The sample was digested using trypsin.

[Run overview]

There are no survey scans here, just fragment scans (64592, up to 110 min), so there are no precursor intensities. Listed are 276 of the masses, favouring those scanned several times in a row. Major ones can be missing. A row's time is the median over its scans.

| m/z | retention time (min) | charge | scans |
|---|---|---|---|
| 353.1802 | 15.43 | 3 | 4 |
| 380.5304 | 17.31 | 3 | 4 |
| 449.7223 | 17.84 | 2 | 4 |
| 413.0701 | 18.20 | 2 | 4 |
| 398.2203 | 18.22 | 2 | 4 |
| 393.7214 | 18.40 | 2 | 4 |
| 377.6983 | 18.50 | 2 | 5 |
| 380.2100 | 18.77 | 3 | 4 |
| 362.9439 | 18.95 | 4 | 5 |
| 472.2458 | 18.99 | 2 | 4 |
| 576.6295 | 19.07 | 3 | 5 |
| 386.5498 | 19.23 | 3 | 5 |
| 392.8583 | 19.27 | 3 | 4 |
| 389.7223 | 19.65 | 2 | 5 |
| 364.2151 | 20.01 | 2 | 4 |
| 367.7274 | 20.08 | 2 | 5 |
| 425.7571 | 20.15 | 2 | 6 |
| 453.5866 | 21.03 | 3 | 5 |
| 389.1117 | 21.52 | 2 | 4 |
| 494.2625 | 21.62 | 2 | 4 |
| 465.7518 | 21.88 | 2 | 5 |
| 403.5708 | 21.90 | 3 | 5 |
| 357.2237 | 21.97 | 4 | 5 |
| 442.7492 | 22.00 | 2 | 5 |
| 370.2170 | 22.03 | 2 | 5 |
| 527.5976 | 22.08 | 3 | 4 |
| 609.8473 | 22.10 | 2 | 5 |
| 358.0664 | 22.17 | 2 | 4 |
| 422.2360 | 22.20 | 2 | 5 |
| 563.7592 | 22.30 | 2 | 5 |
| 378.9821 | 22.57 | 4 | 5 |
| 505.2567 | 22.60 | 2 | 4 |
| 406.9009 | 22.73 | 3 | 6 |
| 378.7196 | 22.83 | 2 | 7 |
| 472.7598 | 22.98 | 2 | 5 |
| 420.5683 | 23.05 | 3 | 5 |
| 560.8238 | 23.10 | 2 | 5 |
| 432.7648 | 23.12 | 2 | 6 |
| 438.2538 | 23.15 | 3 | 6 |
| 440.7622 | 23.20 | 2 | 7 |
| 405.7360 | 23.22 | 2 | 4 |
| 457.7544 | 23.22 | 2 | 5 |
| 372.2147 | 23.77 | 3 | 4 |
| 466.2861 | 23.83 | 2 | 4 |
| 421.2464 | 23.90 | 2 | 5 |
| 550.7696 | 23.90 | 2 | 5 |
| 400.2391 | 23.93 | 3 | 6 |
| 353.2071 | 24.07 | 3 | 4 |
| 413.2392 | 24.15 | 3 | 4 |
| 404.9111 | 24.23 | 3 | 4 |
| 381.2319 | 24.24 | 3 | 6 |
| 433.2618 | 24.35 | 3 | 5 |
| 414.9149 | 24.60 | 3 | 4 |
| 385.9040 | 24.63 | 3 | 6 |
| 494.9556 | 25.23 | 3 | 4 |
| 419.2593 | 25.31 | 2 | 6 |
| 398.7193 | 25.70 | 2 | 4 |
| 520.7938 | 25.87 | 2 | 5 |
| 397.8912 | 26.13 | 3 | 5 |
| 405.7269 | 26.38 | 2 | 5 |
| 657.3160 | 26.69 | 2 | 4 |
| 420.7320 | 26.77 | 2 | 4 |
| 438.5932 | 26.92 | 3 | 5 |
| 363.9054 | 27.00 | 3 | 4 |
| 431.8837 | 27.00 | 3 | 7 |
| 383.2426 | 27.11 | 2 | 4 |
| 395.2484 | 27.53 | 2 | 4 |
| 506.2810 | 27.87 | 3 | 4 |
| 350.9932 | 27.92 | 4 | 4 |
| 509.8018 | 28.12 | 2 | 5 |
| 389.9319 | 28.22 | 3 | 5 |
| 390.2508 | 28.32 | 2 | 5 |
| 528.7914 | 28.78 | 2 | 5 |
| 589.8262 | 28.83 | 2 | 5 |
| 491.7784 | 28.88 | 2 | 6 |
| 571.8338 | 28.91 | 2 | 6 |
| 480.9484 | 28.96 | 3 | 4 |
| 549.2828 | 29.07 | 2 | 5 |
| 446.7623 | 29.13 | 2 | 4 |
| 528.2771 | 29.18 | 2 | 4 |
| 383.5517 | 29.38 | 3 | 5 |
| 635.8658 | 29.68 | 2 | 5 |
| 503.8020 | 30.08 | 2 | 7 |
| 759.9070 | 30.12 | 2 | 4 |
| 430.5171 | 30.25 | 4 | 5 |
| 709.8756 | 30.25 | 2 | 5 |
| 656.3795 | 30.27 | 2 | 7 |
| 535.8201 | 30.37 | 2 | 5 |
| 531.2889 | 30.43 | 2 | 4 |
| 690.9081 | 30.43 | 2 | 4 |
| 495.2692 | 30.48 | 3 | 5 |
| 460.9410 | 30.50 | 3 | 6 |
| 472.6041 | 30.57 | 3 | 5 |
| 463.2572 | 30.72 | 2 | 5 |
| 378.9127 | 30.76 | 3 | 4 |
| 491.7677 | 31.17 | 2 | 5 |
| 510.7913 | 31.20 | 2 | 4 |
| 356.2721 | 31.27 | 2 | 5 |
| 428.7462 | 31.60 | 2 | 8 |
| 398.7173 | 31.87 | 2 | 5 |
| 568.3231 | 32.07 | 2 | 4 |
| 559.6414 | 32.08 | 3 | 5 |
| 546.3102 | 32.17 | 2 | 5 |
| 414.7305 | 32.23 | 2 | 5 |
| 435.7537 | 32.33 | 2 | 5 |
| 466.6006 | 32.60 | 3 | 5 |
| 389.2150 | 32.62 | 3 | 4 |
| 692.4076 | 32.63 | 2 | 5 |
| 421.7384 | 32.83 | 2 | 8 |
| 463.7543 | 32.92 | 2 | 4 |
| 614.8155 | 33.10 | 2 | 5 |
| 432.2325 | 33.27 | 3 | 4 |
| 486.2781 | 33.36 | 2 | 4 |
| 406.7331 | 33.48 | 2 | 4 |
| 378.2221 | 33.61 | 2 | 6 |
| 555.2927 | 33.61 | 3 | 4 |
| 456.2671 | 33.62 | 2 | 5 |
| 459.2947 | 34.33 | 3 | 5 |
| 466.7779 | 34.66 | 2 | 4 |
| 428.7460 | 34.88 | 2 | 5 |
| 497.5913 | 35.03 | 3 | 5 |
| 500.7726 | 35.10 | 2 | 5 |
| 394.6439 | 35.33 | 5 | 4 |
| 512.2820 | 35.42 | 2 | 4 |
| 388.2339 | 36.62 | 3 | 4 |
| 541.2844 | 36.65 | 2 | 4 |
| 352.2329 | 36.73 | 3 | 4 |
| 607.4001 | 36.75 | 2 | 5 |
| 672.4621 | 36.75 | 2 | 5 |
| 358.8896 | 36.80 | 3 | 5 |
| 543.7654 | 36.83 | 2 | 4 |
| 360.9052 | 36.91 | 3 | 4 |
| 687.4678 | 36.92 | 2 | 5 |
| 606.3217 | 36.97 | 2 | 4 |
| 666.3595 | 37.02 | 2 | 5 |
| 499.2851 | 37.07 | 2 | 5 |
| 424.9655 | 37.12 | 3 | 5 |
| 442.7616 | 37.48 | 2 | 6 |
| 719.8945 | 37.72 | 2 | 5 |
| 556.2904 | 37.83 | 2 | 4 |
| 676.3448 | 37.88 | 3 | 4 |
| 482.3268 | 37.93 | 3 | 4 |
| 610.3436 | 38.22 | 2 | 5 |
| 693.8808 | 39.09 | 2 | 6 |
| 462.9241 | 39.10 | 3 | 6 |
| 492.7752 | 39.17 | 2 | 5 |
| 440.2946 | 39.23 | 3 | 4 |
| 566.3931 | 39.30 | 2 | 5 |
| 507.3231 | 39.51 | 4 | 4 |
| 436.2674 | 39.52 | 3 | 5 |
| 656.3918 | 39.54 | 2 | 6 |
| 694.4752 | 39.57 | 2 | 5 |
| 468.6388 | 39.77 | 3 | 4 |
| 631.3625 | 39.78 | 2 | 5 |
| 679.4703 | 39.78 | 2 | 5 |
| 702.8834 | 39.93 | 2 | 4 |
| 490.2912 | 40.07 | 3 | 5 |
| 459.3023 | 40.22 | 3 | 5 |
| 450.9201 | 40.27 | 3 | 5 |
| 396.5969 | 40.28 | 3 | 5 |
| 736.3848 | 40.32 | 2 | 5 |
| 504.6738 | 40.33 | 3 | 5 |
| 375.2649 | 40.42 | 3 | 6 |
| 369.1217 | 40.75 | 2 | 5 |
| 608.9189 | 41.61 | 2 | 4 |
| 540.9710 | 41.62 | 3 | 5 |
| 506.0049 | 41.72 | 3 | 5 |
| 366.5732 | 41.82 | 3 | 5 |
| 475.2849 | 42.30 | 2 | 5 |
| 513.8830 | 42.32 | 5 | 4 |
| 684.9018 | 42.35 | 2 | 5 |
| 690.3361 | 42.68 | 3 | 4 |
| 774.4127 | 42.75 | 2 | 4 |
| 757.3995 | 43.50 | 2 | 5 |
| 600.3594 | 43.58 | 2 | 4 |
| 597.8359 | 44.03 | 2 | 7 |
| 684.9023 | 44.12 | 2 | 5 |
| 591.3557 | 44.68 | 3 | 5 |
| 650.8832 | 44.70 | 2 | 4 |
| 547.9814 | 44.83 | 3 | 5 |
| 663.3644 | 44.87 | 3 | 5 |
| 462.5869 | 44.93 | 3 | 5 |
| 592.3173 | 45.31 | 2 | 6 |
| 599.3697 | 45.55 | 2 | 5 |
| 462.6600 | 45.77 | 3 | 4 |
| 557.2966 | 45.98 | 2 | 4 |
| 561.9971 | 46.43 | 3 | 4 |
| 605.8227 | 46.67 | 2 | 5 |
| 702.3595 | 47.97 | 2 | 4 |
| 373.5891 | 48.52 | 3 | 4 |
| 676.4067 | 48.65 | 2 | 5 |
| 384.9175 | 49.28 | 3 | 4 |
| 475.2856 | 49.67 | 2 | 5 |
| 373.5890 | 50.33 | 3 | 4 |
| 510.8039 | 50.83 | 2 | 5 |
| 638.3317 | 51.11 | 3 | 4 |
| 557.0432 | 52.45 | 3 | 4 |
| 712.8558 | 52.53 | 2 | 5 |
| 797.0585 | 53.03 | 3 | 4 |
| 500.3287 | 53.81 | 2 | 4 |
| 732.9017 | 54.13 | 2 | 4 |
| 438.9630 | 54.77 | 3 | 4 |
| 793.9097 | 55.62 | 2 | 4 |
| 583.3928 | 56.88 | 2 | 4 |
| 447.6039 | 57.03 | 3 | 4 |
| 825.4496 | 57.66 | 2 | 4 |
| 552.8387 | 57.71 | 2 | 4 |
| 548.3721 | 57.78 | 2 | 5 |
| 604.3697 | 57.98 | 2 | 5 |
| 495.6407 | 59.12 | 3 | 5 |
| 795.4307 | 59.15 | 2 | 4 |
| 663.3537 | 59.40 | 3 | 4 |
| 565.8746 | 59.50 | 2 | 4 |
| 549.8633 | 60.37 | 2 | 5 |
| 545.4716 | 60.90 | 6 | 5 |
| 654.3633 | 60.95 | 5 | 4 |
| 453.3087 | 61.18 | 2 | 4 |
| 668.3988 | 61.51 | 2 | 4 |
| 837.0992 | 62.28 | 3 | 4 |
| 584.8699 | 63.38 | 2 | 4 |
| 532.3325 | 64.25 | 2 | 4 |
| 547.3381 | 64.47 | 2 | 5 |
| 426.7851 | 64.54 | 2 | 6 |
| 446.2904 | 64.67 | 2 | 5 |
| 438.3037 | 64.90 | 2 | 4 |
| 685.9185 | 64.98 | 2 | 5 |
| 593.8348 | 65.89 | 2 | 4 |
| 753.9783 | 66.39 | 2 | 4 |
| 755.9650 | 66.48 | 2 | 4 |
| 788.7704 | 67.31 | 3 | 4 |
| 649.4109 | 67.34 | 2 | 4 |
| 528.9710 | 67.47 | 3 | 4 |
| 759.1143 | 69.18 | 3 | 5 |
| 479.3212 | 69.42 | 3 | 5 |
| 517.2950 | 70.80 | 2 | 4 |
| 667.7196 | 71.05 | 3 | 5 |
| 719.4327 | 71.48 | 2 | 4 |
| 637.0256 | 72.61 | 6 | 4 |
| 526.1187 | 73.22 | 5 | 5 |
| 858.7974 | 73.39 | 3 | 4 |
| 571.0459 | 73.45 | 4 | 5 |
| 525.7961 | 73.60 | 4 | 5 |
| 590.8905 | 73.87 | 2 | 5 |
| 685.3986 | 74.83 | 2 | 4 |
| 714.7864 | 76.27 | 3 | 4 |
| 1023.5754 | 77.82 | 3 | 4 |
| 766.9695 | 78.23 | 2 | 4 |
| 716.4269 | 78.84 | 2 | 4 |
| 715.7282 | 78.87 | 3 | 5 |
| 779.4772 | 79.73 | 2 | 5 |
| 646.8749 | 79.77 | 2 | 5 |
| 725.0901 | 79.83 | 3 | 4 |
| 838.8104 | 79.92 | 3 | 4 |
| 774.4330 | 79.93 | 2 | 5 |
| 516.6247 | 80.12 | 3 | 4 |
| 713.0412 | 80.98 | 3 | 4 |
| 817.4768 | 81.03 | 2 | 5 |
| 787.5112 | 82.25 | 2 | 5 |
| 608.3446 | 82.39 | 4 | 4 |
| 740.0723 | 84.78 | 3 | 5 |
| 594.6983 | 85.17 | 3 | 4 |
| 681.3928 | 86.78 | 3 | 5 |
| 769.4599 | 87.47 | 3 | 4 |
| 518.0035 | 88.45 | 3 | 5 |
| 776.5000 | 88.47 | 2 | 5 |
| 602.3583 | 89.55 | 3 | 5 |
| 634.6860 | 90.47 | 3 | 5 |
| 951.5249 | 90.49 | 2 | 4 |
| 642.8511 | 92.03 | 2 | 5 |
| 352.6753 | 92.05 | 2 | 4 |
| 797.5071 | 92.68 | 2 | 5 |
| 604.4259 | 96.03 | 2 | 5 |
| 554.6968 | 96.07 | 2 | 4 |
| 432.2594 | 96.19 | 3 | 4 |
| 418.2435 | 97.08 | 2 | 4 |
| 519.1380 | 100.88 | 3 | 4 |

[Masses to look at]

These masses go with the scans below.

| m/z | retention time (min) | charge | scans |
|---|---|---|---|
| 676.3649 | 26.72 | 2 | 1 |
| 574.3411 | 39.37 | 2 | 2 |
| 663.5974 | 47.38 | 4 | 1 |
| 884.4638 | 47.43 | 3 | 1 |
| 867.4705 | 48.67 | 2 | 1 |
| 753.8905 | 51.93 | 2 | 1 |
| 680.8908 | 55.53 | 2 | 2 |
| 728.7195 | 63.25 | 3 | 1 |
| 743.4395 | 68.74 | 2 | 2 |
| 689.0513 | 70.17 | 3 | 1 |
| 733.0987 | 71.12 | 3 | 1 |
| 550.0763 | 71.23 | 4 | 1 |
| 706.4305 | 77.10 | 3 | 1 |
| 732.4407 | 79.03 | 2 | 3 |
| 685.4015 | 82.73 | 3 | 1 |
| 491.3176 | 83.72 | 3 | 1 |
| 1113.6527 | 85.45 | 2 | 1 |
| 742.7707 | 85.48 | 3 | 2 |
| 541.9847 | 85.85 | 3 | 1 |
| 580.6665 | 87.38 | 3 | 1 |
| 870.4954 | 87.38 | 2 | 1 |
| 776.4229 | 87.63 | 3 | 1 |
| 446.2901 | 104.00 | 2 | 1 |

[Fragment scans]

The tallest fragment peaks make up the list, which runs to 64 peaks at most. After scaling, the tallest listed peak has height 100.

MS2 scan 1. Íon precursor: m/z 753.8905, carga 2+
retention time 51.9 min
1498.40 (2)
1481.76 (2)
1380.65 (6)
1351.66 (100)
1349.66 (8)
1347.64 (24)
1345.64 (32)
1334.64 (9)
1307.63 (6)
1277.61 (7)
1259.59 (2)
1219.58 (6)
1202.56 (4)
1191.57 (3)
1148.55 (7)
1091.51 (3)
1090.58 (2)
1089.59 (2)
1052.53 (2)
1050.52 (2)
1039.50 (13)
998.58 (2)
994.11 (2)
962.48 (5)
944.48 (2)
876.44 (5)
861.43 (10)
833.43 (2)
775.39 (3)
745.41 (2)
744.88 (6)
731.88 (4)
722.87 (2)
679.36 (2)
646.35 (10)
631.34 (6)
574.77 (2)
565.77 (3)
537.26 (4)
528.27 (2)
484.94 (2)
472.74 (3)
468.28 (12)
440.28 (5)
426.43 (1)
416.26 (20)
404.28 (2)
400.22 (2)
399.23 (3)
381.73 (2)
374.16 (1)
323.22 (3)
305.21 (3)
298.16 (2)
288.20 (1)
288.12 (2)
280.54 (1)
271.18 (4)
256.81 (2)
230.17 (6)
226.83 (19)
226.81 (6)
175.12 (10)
Peaks accounted for: 175.12 y1 | 271.18 y2-17 | 288.12 TEG internal | 288.20 y2 | 305.21 whole tag | 399.23 y4-17 | 416.26 y4 | 440.28 a1 | 468.28 b1 | 528.27 y5-17 | 631.34 b2 | 646.35 y6 | 744.88 precursor-18^2+ | 775.39 y7 | 833.43 a4 | 861.43 b4 | 876.44 y8 | 962.48 b5 | 1039.50 y9 | 1091.51 b6 | 1148.55 b7 | 1219.58 b8
Match: (+304.21)-YYTETEGALR [confident, 99%]

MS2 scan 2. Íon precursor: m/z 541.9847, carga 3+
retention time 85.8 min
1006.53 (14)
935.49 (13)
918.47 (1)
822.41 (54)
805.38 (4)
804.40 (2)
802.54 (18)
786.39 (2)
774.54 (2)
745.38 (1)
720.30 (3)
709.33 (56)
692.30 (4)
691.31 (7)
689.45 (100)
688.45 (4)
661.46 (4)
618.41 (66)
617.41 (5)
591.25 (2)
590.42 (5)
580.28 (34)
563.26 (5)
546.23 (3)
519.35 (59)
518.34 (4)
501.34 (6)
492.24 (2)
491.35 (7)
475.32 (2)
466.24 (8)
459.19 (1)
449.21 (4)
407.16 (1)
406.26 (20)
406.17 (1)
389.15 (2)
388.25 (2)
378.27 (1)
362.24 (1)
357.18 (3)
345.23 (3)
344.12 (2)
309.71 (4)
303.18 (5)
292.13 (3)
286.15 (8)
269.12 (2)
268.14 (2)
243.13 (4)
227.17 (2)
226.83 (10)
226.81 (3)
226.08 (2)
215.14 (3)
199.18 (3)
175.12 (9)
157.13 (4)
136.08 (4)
Peaks accounted for: 136.08 Imm-Y | 175.12 y1 | 199.18 IL-28 internal | 215.14 LE-28 internal | 227.17 IL internal | 243.13 LE internal | 286.15 y2-17 | 292.13 YQ internal | 303.18 y2 | 357.18 LEN internal | 378.27 a1 | 389.15 ENY-18 internal | 406.17 NYQ internal | 406.26 b1 | 407.16 ENY internal | 449.21 y3-17 | 466.24 y3 | 491.35 a2 | 501.34 b2-18 | 519.35 b2 | 563.26 y4-17 | 580.28 y4 | 590.42 a3 | 618.41 b3 | 661.46 a4 | 689.45 b4 | 691.31 y5-18 | 692.30 y5-17 | 709.33 y5 | 774.54 a5 | 802.54 b5 | 804.40 y6-18 | 805.38 y6-17 | 822.41 y6 | 918.47 y7-17 | 935.49 y7 | 1006.53 y8
Match: (+304.21)-TLVAILENYQR [confident, 99%]

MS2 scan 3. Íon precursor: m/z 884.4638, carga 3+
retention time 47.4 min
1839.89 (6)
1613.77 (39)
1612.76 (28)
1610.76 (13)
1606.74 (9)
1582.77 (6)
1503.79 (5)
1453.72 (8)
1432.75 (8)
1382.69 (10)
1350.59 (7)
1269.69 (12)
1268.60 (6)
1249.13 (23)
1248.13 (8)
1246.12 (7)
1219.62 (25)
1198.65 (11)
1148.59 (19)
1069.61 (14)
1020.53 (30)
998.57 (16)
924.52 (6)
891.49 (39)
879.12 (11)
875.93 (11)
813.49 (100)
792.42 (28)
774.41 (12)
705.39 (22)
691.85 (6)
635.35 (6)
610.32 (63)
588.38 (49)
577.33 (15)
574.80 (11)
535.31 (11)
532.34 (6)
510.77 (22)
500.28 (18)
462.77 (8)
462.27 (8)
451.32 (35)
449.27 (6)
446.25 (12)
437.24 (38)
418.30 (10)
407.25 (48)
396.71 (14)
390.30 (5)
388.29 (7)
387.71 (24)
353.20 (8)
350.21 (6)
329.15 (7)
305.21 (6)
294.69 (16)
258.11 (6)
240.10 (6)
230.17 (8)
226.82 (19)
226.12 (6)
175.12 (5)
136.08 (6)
Peaks accounted for: 136.08 Imm-Y | 226.12 QP internal | 240.10 EQ-18 internal | 258.11 EQ internal | 294.69 y2^2+ | 305.21 whole tag | 329.15 EQA internal | 350.21 y3-17^2+ | 407.25 y4^2+ | 449.27 b2 | 451.32 y1 | 462.77 y5-17^2+ | 535.31 y7^2+ | 577.33 b3 | 588.38 y2 | 635.35 y9^2+ | 705.39 b4 | 774.41 b5-18 | 792.42 b5 | 813.49 y4 | 891.49 b6 | 924.52 y5-17 | 998.57 y6 | 1020.53 b7 | 1069.61 y7 | 1148.59 b8 | 1198.65 y8 | 1219.62 b9 | 1269.69 y9 | 1382.69 b10 | 1432.75 y10 | 1453.72 b11 | 1503.79 y11 | 1582.77 b12
Match: (+304.21)-GSQQSVEQAYAEAGQPQHK(+304.21) [confident, 99%]

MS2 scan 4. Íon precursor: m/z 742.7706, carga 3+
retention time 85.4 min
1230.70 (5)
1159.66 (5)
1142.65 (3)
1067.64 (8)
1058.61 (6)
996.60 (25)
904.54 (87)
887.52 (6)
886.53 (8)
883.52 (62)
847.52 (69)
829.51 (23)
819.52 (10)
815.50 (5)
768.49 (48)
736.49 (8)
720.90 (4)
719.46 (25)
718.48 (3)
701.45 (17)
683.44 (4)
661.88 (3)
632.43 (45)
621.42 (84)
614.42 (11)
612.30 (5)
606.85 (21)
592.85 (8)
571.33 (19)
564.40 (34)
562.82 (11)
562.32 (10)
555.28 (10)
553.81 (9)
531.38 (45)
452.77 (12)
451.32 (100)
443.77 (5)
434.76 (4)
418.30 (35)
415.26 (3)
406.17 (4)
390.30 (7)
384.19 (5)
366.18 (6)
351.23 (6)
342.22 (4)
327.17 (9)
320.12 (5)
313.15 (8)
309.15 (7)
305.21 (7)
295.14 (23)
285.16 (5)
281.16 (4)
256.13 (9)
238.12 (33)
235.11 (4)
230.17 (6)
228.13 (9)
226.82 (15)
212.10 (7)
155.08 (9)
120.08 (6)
Peaks accounted for: 120.08 Imm-F | 155.08 GP internal | 212.10 GPG internal | 238.12 PGT-18 internal | 256.13 PGT internal | 305.21 whole tag | 313.15 GPGT internal | 320.12 DFG internal | 327.17 PGTA internal | 390.30 a1 | 418.30 b1 | 451.32 y1 | 531.38 b2 | 555.28 PGTAID internal | 564.40 y2 | 614.42 b3-18 | 621.42 y3 | 632.43 b3 | 661.88 y10^2+ | 701.45 b4-18 | 719.46 b4 | 768.49 y4 | 819.52 a5 | 829.51 b5-18 | 847.52 b5 | 883.52 y5 | 886.53 b6-18 | 887.52 b6-17 | 904.54 b6 | 996.60 y6 | 1058.61 b8 | 1067.64 y7 | 1159.66 b9 | 1230.70 b10
Match: (+304.21)-LLTSQGPGTAIDFGLK(+304.21) [confident, 99%]

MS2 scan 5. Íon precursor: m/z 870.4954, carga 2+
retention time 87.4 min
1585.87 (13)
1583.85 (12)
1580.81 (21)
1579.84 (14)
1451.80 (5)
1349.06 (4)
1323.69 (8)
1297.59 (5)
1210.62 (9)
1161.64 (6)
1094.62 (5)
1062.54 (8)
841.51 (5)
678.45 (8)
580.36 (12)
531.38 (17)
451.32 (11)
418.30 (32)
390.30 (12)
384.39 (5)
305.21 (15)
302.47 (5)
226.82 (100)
Peaks accounted for: 305.21 whole tag | 390.30 a1 | 418.30 b1 | 451.32 y1 | 531.38 b2 | 580.36 y2 | 678.45 b3 | 841.51 b4 | 1062.54 y6
Match: (+304.21)-ILFYGFDEK(+304.21) [confident, 99%]

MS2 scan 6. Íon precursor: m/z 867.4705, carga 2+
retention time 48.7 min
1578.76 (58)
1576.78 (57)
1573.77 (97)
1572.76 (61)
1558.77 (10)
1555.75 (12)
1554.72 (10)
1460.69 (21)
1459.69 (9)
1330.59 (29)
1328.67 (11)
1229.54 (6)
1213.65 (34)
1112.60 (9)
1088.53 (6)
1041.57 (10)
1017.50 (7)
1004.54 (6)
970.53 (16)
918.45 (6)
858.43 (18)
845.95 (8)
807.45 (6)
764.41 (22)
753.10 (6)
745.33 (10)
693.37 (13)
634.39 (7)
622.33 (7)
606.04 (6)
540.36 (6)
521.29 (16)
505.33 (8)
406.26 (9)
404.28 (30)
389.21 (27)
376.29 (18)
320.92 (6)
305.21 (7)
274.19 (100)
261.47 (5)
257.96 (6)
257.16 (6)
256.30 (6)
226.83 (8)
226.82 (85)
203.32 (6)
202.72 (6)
Peaks accounted for: 257.16 y2-17 | 274.19 y2 | 305.21 whole tag | 406.26 b1 | 521.29 b2 | 622.33 b3 | 693.37 b4 | 764.41 b5 | 970.53 y9 | 1041.57 y10 | 1112.60 y11 | 1213.65 y12 | 1328.67 y13
Match: (+304.21)-TDTAAPNSSLPTVR [fairly confident, 90%]

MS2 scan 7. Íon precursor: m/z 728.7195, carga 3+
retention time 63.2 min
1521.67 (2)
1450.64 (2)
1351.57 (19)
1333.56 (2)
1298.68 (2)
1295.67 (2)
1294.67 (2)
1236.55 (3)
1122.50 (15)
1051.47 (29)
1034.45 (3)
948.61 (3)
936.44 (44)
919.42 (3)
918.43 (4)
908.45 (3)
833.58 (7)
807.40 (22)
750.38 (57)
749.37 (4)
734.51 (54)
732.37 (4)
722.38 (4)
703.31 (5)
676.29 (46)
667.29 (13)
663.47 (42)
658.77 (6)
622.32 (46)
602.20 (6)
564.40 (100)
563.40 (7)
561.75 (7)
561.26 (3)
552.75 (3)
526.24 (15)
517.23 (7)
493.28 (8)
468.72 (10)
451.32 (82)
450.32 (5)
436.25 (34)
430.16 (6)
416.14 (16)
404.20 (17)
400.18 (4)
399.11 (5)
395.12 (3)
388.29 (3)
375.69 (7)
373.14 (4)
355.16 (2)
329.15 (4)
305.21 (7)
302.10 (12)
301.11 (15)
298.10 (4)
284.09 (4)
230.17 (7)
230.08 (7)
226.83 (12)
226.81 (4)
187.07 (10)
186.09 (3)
Peaks accounted for: 186.09 QG internal | 187.07 GE internal | 230.08 ND internal | 284.09 GED-18 internal | 301.11 DAN internal | 302.10 GED internal | 305.21 whole tag | 329.15 NDV internal | 373.14 GEDA internal | 400.18 ANDV internal | 416.14 DAND internal | 430.16 QGED internal | 436.25 b1 | 451.32 y1 | 493.28 b2 | 564.40 y2 | 622.32 b3 | 663.47 y3 | 722.38 a4 | 732.37 b4-18 | 734.51 y4 | 750.38 b4 | 807.40 b5 | 833.58 y5 | 908.45 a6 | 918.43 b6-18 | 919.42 b6-17 | 936.44 b6 | 948.61 y6 | 1051.47 b7 | 1122.50 b8 | 1236.55 b9 | 1333.56 b10-18 | 1351.57 b10 | 1450.64 b11 | 1521.67 b12
Match: (+304.21)-MGEQGEDANDVAVLK(+304.21) [confident, 99%]

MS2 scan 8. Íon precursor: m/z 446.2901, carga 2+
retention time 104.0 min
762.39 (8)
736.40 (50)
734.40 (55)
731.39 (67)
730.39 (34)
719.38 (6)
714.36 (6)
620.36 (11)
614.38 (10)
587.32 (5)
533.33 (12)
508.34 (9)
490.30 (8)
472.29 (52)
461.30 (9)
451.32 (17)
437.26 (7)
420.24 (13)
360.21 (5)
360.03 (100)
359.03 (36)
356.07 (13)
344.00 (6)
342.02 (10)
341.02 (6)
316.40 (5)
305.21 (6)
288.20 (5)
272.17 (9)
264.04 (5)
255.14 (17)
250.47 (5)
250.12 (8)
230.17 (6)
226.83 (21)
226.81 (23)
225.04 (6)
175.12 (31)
Peaks accounted for: none
Match: none found

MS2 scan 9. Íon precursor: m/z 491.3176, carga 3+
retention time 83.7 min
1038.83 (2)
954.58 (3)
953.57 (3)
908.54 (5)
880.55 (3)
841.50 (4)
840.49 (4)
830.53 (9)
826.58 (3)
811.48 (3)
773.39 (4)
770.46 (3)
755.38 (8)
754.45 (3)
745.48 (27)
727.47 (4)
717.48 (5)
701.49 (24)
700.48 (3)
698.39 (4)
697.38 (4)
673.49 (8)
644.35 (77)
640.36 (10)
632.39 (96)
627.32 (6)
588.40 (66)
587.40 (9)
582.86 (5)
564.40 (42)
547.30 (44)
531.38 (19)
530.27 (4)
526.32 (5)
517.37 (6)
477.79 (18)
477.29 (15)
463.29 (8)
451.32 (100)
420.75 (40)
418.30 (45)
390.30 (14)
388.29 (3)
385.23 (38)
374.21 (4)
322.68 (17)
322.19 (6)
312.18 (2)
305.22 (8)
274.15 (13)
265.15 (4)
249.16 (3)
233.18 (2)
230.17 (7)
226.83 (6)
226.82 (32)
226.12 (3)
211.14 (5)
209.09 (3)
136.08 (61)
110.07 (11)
Peaks accounted for: 136.08 Imm-Y | 305.22 whole tag | 390.30 a1 | 418.30 b1 | 451.32 y1 | 517.37 b2 | 564.40 y2 | 632.39 b3 | 717.48 a4 | 727.47 y3 | 745.48 b4 | 908.54 b5
Match: (+304.21)-IVDLYLK(+304.21) [confident, 98%]
Looks chimeric with: (+304.21)-LLGLEPPQFR (3+, m/z 491.96): 322.19 y2 | 531.38 b2 | 547.30 y4 | 588.40 b3 | 644.35 y5 | 701.49 b4 | 773.39 y6 | 830.53 b5

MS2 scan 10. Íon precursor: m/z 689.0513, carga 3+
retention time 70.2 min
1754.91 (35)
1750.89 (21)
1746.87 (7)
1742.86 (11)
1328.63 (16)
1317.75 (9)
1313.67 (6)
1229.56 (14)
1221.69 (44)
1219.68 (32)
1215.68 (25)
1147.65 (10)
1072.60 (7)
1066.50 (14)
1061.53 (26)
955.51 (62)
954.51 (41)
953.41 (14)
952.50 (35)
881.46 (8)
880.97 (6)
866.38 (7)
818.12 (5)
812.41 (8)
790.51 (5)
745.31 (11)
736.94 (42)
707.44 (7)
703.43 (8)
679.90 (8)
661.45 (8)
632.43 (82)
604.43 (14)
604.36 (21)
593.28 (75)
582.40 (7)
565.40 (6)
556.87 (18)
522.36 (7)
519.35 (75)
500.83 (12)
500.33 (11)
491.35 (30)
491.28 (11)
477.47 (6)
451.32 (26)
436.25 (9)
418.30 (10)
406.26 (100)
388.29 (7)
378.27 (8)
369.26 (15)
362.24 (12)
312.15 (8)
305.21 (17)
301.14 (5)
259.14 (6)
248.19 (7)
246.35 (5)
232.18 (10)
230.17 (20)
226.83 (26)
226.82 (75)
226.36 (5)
Peaks accounted for: 259.14 y2-17 | 305.21 whole tag | 369.26 b1^2+ | 500.33 b3^2+ | 500.83 b3^2+ iso1 | 556.87 b4^2+ | 593.28 y4 | 736.94 b8^2+ | 866.38 y7 | 953.41 y8 | 1066.50 y9 | 1229.56 y10 | 1328.63 y11
Match: (+304.21)-K(+304.21)VYLSSADWMTR [confident, 99%]

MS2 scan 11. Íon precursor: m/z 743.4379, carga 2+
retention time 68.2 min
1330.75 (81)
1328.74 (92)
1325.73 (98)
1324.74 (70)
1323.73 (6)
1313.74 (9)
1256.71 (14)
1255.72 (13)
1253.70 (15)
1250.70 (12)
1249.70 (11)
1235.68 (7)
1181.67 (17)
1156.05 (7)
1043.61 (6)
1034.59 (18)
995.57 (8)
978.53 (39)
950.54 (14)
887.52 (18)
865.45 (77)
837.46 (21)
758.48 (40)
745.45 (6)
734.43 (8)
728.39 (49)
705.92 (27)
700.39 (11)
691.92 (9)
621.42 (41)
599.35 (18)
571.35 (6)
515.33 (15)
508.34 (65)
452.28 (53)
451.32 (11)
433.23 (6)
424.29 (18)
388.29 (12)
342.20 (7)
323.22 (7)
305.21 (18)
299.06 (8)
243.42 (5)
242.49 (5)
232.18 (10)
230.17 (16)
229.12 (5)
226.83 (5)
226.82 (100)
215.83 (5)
Peaks accounted for: 305.21 whole tag | 424.29 a1 | 433.23 b4^2+ | 452.28 b1 | 508.34 y2 | 571.35 a2 | 599.35 b2 | 621.42 y3 | 700.39 a3 | 705.92 b6^2+ | 728.39 b3 | 734.43 precursor-18^2+ | 758.48 y4 | 837.46 a4 | 865.45 b4 | 887.52 y5 | 950.54 a5 | 978.53 b5 | 1034.59 y6
Match: (+304.21)-FFEHLK(+304.21)G [confident, 99%]

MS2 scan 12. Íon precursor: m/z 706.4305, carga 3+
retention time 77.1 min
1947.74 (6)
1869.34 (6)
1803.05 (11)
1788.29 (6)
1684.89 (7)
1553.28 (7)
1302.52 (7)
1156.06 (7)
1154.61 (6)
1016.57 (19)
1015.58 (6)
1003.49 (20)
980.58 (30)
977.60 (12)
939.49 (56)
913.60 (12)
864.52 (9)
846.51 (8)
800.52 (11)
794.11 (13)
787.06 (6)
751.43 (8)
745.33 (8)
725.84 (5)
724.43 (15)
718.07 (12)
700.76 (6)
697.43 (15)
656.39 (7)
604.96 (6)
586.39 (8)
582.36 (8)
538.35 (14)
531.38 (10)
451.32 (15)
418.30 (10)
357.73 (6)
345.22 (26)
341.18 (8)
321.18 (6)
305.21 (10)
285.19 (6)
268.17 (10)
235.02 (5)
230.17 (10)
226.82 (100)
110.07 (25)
Peaks accounted for: 305.21 whole tag | 418.30 b1 | 451.32 y1 | 531.38 b2 | 538.35 y2 | 697.43 b7^2+ | 700.76 precursor-17^3+ | 724.43 y3 | 1154.61 y7
Match: (+304.21)-LLK(+304.21)DSIDWSK(+304.21) [fairly confident, 90%]

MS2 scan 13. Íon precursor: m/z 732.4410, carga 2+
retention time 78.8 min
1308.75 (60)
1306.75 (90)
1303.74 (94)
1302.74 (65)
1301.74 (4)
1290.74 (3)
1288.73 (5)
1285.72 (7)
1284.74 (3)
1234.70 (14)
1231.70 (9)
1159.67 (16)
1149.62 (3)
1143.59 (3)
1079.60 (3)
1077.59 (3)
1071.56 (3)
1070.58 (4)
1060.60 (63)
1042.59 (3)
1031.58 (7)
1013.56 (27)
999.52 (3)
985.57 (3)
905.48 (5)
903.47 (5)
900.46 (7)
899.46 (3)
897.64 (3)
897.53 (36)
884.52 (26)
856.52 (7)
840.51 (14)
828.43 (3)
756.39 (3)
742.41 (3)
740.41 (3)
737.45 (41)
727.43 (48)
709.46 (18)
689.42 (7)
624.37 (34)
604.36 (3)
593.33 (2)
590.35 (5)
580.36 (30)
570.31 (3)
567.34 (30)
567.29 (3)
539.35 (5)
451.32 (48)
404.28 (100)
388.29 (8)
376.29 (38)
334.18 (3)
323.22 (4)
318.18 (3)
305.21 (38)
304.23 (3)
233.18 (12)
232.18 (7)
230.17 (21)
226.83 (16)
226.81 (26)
Peaks accounted for: 305.21 whole tag | 318.18 GLF internal | 334.18 YGL internal | 376.29 a1 | 404.28 b1 | 451.32 y1 | 539.35 a2 | 567.34 b2 | 580.36 y2 | 624.37 b3 | 709.46 a4 | 727.43 y3 | 737.45 b4 | 840.51 y4 | 856.52 a5 | 884.52 b5 | 897.53 y5 | 985.57 a6 | 1013.56 b6 | 1042.59 y6-18 | 1060.60 y6
Match: (+304.21)-VYGLFEK(+304.21) [confident, 99%]

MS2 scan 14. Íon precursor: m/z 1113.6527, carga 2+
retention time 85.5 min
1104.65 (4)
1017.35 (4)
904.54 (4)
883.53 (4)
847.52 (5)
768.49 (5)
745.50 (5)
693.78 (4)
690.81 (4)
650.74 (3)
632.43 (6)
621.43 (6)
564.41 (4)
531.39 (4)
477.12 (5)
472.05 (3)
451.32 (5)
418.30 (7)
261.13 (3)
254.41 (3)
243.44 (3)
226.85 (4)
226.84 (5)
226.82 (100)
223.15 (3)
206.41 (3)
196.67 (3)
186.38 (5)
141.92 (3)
The same neutral mass as scan 4, at another charge and at about the same time. The peaks in common include scan 4's b3, b5, b6, y1, y2, y3, y4 and y5.
Peaks accounted for: 418.30 b1 | 451.32 y1 | 531.39 b2 | 564.41 y2 | 621.43 y3 | 632.43 b3 | 768.49 y4 | 847.52 b5 | 883.53 y5 | 904.54 b6 | 1104.65 precursor-18^2+
Match: (+304.21)-LLTSQGPGTAIDFGLK(+304.21) [confident, 99%]

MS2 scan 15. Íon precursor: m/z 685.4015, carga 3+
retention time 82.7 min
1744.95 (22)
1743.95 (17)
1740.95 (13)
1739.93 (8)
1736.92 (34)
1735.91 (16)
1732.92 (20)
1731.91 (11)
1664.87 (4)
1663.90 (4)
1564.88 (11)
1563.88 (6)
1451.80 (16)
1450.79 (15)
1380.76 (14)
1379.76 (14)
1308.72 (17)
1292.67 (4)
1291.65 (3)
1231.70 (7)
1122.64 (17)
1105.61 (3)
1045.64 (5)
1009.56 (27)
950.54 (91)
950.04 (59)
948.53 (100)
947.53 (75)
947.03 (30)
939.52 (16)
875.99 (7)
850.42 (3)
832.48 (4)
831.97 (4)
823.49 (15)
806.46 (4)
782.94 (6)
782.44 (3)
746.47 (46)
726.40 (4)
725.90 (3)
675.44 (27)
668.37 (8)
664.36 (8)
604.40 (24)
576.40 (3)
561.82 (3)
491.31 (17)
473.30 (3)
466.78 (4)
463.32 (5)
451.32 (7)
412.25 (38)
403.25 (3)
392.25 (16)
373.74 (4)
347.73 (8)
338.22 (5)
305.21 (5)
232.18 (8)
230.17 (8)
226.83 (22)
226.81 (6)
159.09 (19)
Peaks accounted for: 159.09 Imm-W | 305.21 whole tag | 347.73 y3^2+ | 392.25 b1 | 403.25 y4-18^2+ | 412.25 y4^2+ | 463.32 a2 | 473.30 b2-18 | 491.31 b2 | 561.82 y7^2+ | 576.40 a3 | 604.40 b3 | 675.44 b4 | 725.90 y10^2+ | 726.40 y10^2+ iso1 | 746.47 b5 | 782.44 y11^2+ | 806.46 y4-17 | 823.49 y4 | 831.97 y12^2+ | 832.48 y12^2+ iso1 | 1009.56 y6 | 1045.64 b7 | 1105.61 y7-17 | 1122.64 y7 | 1231.70 b9 | 1308.72 y8 | 1379.76 y9 | 1380.76 y9 iso1 | 1450.79 y10 | 1451.80 y10 iso1 | 1563.88 y11 | 1564.88 y11 iso1
Match: (+304.21)-SVLAAWIADESK(+304.21)R [confident, 99%]

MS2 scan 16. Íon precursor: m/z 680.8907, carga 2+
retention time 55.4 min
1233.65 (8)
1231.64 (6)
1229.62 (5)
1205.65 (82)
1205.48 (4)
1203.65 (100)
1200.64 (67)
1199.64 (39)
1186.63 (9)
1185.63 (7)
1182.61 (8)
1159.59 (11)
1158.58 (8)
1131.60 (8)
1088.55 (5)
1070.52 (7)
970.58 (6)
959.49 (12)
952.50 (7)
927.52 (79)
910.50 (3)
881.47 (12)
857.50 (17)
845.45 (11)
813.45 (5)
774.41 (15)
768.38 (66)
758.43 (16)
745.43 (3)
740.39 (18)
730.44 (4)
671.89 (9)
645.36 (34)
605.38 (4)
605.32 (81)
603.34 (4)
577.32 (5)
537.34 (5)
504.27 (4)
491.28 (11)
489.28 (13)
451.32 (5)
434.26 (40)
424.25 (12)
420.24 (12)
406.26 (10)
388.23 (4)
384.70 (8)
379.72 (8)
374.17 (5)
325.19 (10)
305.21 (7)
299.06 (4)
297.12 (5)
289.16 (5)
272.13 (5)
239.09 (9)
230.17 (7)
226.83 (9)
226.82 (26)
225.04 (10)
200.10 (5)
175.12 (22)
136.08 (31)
Peaks accounted for: 175.12 y1 | 305.21 whole tag | 325.19 PNL internal | 374.17 y3-17 | 406.26 a1 | 424.25 PNLV internal | 434.26 b1 | 504.27 y4 | 537.34 PNLVI internal | 603.34 y5 | 671.89 precursor-18^2+ | 730.44 a4 | 758.43 b4 | 813.45 y7-17 | 857.50 b5 | 910.50 y8-17 | 927.52 y8 | 970.58 b6
Match: (+304.21)-EPNLVISER [confident, 99%]
Looks chimeric with: (+304.21)-DANYIAQNAEGVTVNR (3+, m/z 680.35): 289.16 y2 | 388.23 y3 | 489.28 y4 | 491.28 b2 | 605.32 b3 | 645.36 y6 | 768.38 b4 | 774.41 y7 | 845.45 y8 | 881.47 b5 | 952.50 b6 | 959.49 y9 | 1158.58 y11

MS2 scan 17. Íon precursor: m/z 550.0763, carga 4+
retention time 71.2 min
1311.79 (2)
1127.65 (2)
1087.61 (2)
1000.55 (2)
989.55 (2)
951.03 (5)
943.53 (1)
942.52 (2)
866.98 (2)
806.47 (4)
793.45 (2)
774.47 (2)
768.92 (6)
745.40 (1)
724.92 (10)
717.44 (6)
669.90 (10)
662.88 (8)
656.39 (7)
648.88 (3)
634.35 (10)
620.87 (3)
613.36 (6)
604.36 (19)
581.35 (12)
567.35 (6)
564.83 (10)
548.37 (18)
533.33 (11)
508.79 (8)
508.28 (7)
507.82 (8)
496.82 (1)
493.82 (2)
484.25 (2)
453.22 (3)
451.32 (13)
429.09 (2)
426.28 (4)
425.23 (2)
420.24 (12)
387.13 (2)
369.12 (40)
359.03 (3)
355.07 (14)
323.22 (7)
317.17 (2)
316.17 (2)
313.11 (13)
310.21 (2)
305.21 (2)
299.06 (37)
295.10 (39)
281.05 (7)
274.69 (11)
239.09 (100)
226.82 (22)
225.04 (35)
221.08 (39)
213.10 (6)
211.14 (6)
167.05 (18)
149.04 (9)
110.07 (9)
Peaks accounted for: 274.69 y2^2+ | 305.21 whole tag | 426.28 b2^2+ | 451.32 y1 | 507.82 b3^2+ | 548.37 y2 | 581.35 b4^2+ | 662.88 b5^2+ | 768.92 b7^2+
Match: (+304.21)-K(+304.21)NYFYPDLPK(+304.21) [fairly confident, 90%]

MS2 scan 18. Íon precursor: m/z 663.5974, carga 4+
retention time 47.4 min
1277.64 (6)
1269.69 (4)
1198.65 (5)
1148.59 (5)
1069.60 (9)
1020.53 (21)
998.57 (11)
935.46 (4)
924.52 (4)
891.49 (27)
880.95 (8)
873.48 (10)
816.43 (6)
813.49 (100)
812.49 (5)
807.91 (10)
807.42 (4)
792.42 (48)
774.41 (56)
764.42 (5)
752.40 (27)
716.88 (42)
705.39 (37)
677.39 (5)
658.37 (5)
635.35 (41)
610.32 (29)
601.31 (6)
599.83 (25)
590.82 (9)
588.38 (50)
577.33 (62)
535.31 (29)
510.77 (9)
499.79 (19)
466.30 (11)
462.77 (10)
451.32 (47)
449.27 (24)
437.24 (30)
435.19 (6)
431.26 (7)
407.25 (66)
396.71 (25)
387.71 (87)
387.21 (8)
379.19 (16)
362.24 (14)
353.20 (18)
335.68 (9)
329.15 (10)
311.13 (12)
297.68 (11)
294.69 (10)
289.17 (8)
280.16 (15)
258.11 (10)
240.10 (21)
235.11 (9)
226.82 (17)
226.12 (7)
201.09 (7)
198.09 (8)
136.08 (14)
Same neutral mass as scan 3, in a different charge state and at about the same time. The peaks in common include that scan's y4, y4^2+, y6, y7, y7^2+, y8, y9 and y9^2+.
Peaks accounted for: 136.08 Imm-Y | 201.09 AE internal | 226.12 QP internal | 235.11 AY internal | 240.10 EQ-18 internal | 258.11 EQ internal | 294.69 y2^2+ | 311.13 EQA-18 internal | 329.15 EQA internal | 362.24 b1 | 407.25 y4^2+ | 431.26 b2-18 | 435.19 AYAE internal | 449.27 b2 | 451.32 y1 | 462.77 y5-17^2+ | 499.79 y6^2+ | 535.31 y7^2+ | 577.33 b3 | 588.38 y2 | 590.82 y8-18^2+ | 599.83 y8^2+ | 635.35 y9^2+ | 677.39 a4 | 705.39 b4 | 716.88 y10^2+ | 752.40 y11^2+ | 764.42 a5 | 774.41 b5-18 | 792.42 b5 | 807.42 y12-18^2+ | 807.91 y12-17^2+ | 813.49 y4 | 816.43 y12^2+ | 873.48 b6-18 | 880.95 y13^2+ | 891.49 b6 | 924.52 y5-17 | 998.57 y6 | 1020.53 b7 | 1069.60 y7 | 1148.59 b8 | 1198.65 y8 | 1269.69 y9
Match: (+304.21)-GSQQSVEQAYAEAGQPQHK(+304.21) [confident, 99%]

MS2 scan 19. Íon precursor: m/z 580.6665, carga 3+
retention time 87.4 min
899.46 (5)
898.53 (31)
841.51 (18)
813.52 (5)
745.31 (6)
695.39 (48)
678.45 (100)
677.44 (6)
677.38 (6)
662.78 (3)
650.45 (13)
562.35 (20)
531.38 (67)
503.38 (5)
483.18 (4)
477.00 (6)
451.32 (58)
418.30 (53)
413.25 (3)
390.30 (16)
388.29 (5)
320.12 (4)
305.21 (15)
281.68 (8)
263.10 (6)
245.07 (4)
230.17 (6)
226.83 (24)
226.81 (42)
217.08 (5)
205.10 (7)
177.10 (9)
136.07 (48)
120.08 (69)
The same neutral mass as scan 5, in a different charge state and at about the same time. Shared peaks include that scan's b1, b2, b3, b4 and y1.
Peaks accounted for: 120.08 Imm-F | 136.07 Imm-Y | 177.10 GF-28 internal | 205.10 GF internal | 217.08 DE-28 internal | 245.07 DE internal | 263.10 FD internal | 281.68 y2-18^2+ | 305.21 whole tag | 320.12 GFD internal | 390.30 a1 | 418.30 b1 | 451.32 y1 | 483.18 YGFD internal | 503.38 a2 | 531.38 b2 | 562.35 y2-18 | 650.45 a3 | 677.38 y3-18 | 678.45 b3 | 695.39 y3 | 813.52 a4 | 841.51 b4 | 898.53 b5
Match: (+304.21)-ILFYGFDEK(+304.21) [confident, 99%]

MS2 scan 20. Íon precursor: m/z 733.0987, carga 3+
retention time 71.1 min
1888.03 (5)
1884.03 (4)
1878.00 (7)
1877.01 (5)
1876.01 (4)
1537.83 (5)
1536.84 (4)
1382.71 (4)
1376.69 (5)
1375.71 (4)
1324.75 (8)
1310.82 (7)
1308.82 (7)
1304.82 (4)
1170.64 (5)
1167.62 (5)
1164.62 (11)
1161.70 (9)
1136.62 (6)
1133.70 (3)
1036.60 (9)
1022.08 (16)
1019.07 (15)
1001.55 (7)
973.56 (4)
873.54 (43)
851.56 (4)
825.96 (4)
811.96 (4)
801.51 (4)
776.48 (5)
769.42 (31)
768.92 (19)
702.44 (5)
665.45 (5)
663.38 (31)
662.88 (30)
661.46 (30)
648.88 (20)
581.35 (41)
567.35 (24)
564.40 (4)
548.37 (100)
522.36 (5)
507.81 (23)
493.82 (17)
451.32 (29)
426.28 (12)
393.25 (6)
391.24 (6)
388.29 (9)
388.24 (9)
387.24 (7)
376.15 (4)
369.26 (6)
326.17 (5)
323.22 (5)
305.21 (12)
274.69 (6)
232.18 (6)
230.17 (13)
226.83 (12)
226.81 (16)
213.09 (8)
The same neutral mass as scan 17, at another charge and at about the same time. Shared peaks include scan 17's b2^2+, b3^2+, b4^2+, b5^2+, b7^2+, y1, y2 and y2^2+.
Peaks accounted for: 213.09 PD internal | 274.69 y2^2+ | 305.21 whole tag | 326.17 PDL internal | 369.26 b1^2+ | 376.15 YPD internal | 426.28 b2^2+ | 451.32 y1 | 507.81 b3^2+ | 548.37 y2 | 581.35 b4^2+ | 661.46 y3 | 662.88 b5^2+ | 663.38 b5^2+ iso1 | 768.92 b7^2+ | 769.42 b7^2+ iso1 | 776.48 y4 | 851.56 b2 | 873.54 y5 | 1036.60 y6 | 1133.70 a4 | 1161.70 b4 | 1324.75 b5 | 1536.84 b7 | 1537.83 b7 iso1
Match: (+304.21)-K(+304.21)NYFYPDLPK(+304.21) [confident, 99%]

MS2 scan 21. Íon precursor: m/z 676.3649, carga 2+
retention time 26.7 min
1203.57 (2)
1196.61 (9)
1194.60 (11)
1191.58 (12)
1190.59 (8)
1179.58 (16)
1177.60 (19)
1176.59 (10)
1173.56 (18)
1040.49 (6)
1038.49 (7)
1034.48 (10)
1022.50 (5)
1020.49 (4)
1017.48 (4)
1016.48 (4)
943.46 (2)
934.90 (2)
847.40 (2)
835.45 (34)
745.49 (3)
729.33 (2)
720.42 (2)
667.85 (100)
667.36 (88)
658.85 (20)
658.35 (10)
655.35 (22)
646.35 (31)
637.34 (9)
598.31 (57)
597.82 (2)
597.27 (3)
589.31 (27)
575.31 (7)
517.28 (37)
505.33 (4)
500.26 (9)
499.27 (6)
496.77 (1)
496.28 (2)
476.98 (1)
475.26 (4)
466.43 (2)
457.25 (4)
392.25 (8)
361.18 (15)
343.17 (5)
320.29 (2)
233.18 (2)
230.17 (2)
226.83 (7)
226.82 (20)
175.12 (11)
Peaks accounted for: 175.12 y1 | 343.17 y3-18 | 361.18 y3 | 392.25 b1 | 496.28 b6^2+ | 499.27 y4-18 | 500.26 y4-17 | 505.33 b2 | 517.28 y4 | 589.31 b8^2+ | 667.36 precursor-18^2+ | 667.85 precursor-17^2+ | 720.42 b4 | 729.33 y6-17 | 835.45 b5 | 847.40 y7 | 943.46 y8-17
Match: (+304.21)-SLTNDRGER [confident, 99%]

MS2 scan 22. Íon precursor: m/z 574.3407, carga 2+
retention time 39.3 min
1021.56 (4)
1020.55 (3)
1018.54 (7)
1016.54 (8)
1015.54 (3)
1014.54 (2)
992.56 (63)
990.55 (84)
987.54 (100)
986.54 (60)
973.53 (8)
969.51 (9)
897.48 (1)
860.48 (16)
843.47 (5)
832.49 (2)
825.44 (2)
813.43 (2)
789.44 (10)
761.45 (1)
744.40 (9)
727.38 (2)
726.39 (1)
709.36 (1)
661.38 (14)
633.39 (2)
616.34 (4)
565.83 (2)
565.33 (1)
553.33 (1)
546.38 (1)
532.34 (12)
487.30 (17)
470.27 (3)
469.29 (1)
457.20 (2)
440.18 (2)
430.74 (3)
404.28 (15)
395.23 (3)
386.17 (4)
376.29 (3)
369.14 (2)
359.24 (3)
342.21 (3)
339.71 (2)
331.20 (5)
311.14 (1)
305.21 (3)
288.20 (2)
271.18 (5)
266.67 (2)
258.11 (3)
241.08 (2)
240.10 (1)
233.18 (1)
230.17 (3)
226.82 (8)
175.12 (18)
Peaks accounted for: 175.12 y1 | 271.18 y2-17 | 288.20 y2 | 305.21 whole tag | 342.21 y3-17 | 359.24 y3 | 376.29 a1 | 386.17 QEQ internal | 404.28 b1 | 457.20 QEQA internal | 469.29 y4-18 | 470.27 y4-17 | 487.30 y4 | 532.34 b2 | 565.33 precursor-18^2+ | 565.83 precursor-17^2+ | 616.34 y5 | 633.39 a3 | 661.38 b3 | 726.39 y6-18 | 727.38 y6-17 | 744.40 y6 | 761.45 a4 | 789.44 b4 | 832.49 a5 | 860.48 b5
Match: (+304.21)-VQEQALR [confident, 99%]

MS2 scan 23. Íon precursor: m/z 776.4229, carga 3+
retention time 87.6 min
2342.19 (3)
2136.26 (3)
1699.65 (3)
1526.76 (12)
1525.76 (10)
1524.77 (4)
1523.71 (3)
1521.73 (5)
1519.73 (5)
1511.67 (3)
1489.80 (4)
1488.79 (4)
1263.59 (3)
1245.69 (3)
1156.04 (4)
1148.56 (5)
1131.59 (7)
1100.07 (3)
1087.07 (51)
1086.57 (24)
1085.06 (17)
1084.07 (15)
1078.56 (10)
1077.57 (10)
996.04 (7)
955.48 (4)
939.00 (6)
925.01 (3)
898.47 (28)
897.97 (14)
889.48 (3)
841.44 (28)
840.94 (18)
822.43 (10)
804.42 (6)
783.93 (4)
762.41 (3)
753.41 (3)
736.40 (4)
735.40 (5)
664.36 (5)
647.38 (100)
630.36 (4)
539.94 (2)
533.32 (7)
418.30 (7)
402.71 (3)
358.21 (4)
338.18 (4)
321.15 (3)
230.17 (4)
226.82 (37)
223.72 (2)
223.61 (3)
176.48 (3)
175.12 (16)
Peaks accounted for: 175.12 y1 | 321.15 y2-17 | 338.18 y2 | 358.21 PFI internal | 418.30 b1 | 533.32 b2 | 630.36 y5-17 | 647.38 y5 | 664.36 b3 | 735.40 b4 | 753.41 y12^2+ | 762.41 y6 | 804.42 b5-18 | 822.43 b5 | 840.94 b12^2+ | 841.44 b12^2+ iso1 | 897.97 y15^2+ | 898.47 y15^2+ iso1 | 939.00 b14^2+ | 955.48 y16^2+ | 1131.59 y9-17 | 1488.79 y12-17 | 1489.80 y12-17 iso1
Match: (+304.21)-IDMASPFIVMRDPVLYR [confident, 99%]

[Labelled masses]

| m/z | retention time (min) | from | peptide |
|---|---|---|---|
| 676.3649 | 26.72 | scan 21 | (+304.21)-SLTNDRGER |
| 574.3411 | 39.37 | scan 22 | (+304.21)-VQEQALR |
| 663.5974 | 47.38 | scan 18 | (+304.21)-GSQQSVEQAYAEAGQPQHK(+304.21) |
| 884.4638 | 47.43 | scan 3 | (+304.21)-GSQQSVEQAYAEAGQPQHK(+304.21) |
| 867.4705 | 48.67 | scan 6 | (+304.21)-TDTAAPNSSLPTVR |
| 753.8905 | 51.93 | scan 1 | (+304.21)-YYTETEGALR |
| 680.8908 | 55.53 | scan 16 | (+304.21)-EPNLVISER |
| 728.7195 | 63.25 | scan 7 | (+304.21)-MGEQGEDANDVAVLK(+304.21) |
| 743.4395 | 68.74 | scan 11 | (+304.21)-FFEHLK(+304.21)G |
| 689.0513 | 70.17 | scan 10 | (+304.21)-K(+304.21)VYLSSADWMTR |
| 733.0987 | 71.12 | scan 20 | (+304.21)-K(+304.21)NYFYPDLPK(+304.21) |
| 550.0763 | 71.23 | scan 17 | (+304.21)-K(+304.21)NYFYPDLPK(+304.21) |
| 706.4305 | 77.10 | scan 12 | (+304.21)-LLK(+304.21)DSIDWSK(+304.21) |
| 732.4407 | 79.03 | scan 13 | (+304.21)-VYGLFEK(+304.21) |
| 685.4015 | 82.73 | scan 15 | (+304.21)-SVLAAWIADESK(+304.21)R |
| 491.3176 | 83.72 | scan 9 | (+304.21)-IVDLYLK(+304.21) |
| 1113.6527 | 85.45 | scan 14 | (+304.21)-LLTSQGPGTAIDFGLK(+304.21) |
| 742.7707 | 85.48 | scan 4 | (+304.21)-LLTSQGPGTAIDFGLK(+304.21) |
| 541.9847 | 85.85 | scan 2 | (+304.21)-TLVAILENYQR |
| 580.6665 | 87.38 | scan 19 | (+304.21)-ILFYGFDEK(+304.21) |
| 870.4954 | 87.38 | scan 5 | (+304.21)-ILFYGFDEK(+304.21) |
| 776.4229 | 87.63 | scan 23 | (+304.21)-IDMASPFIVMRDPVLYR |
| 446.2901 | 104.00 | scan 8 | no label |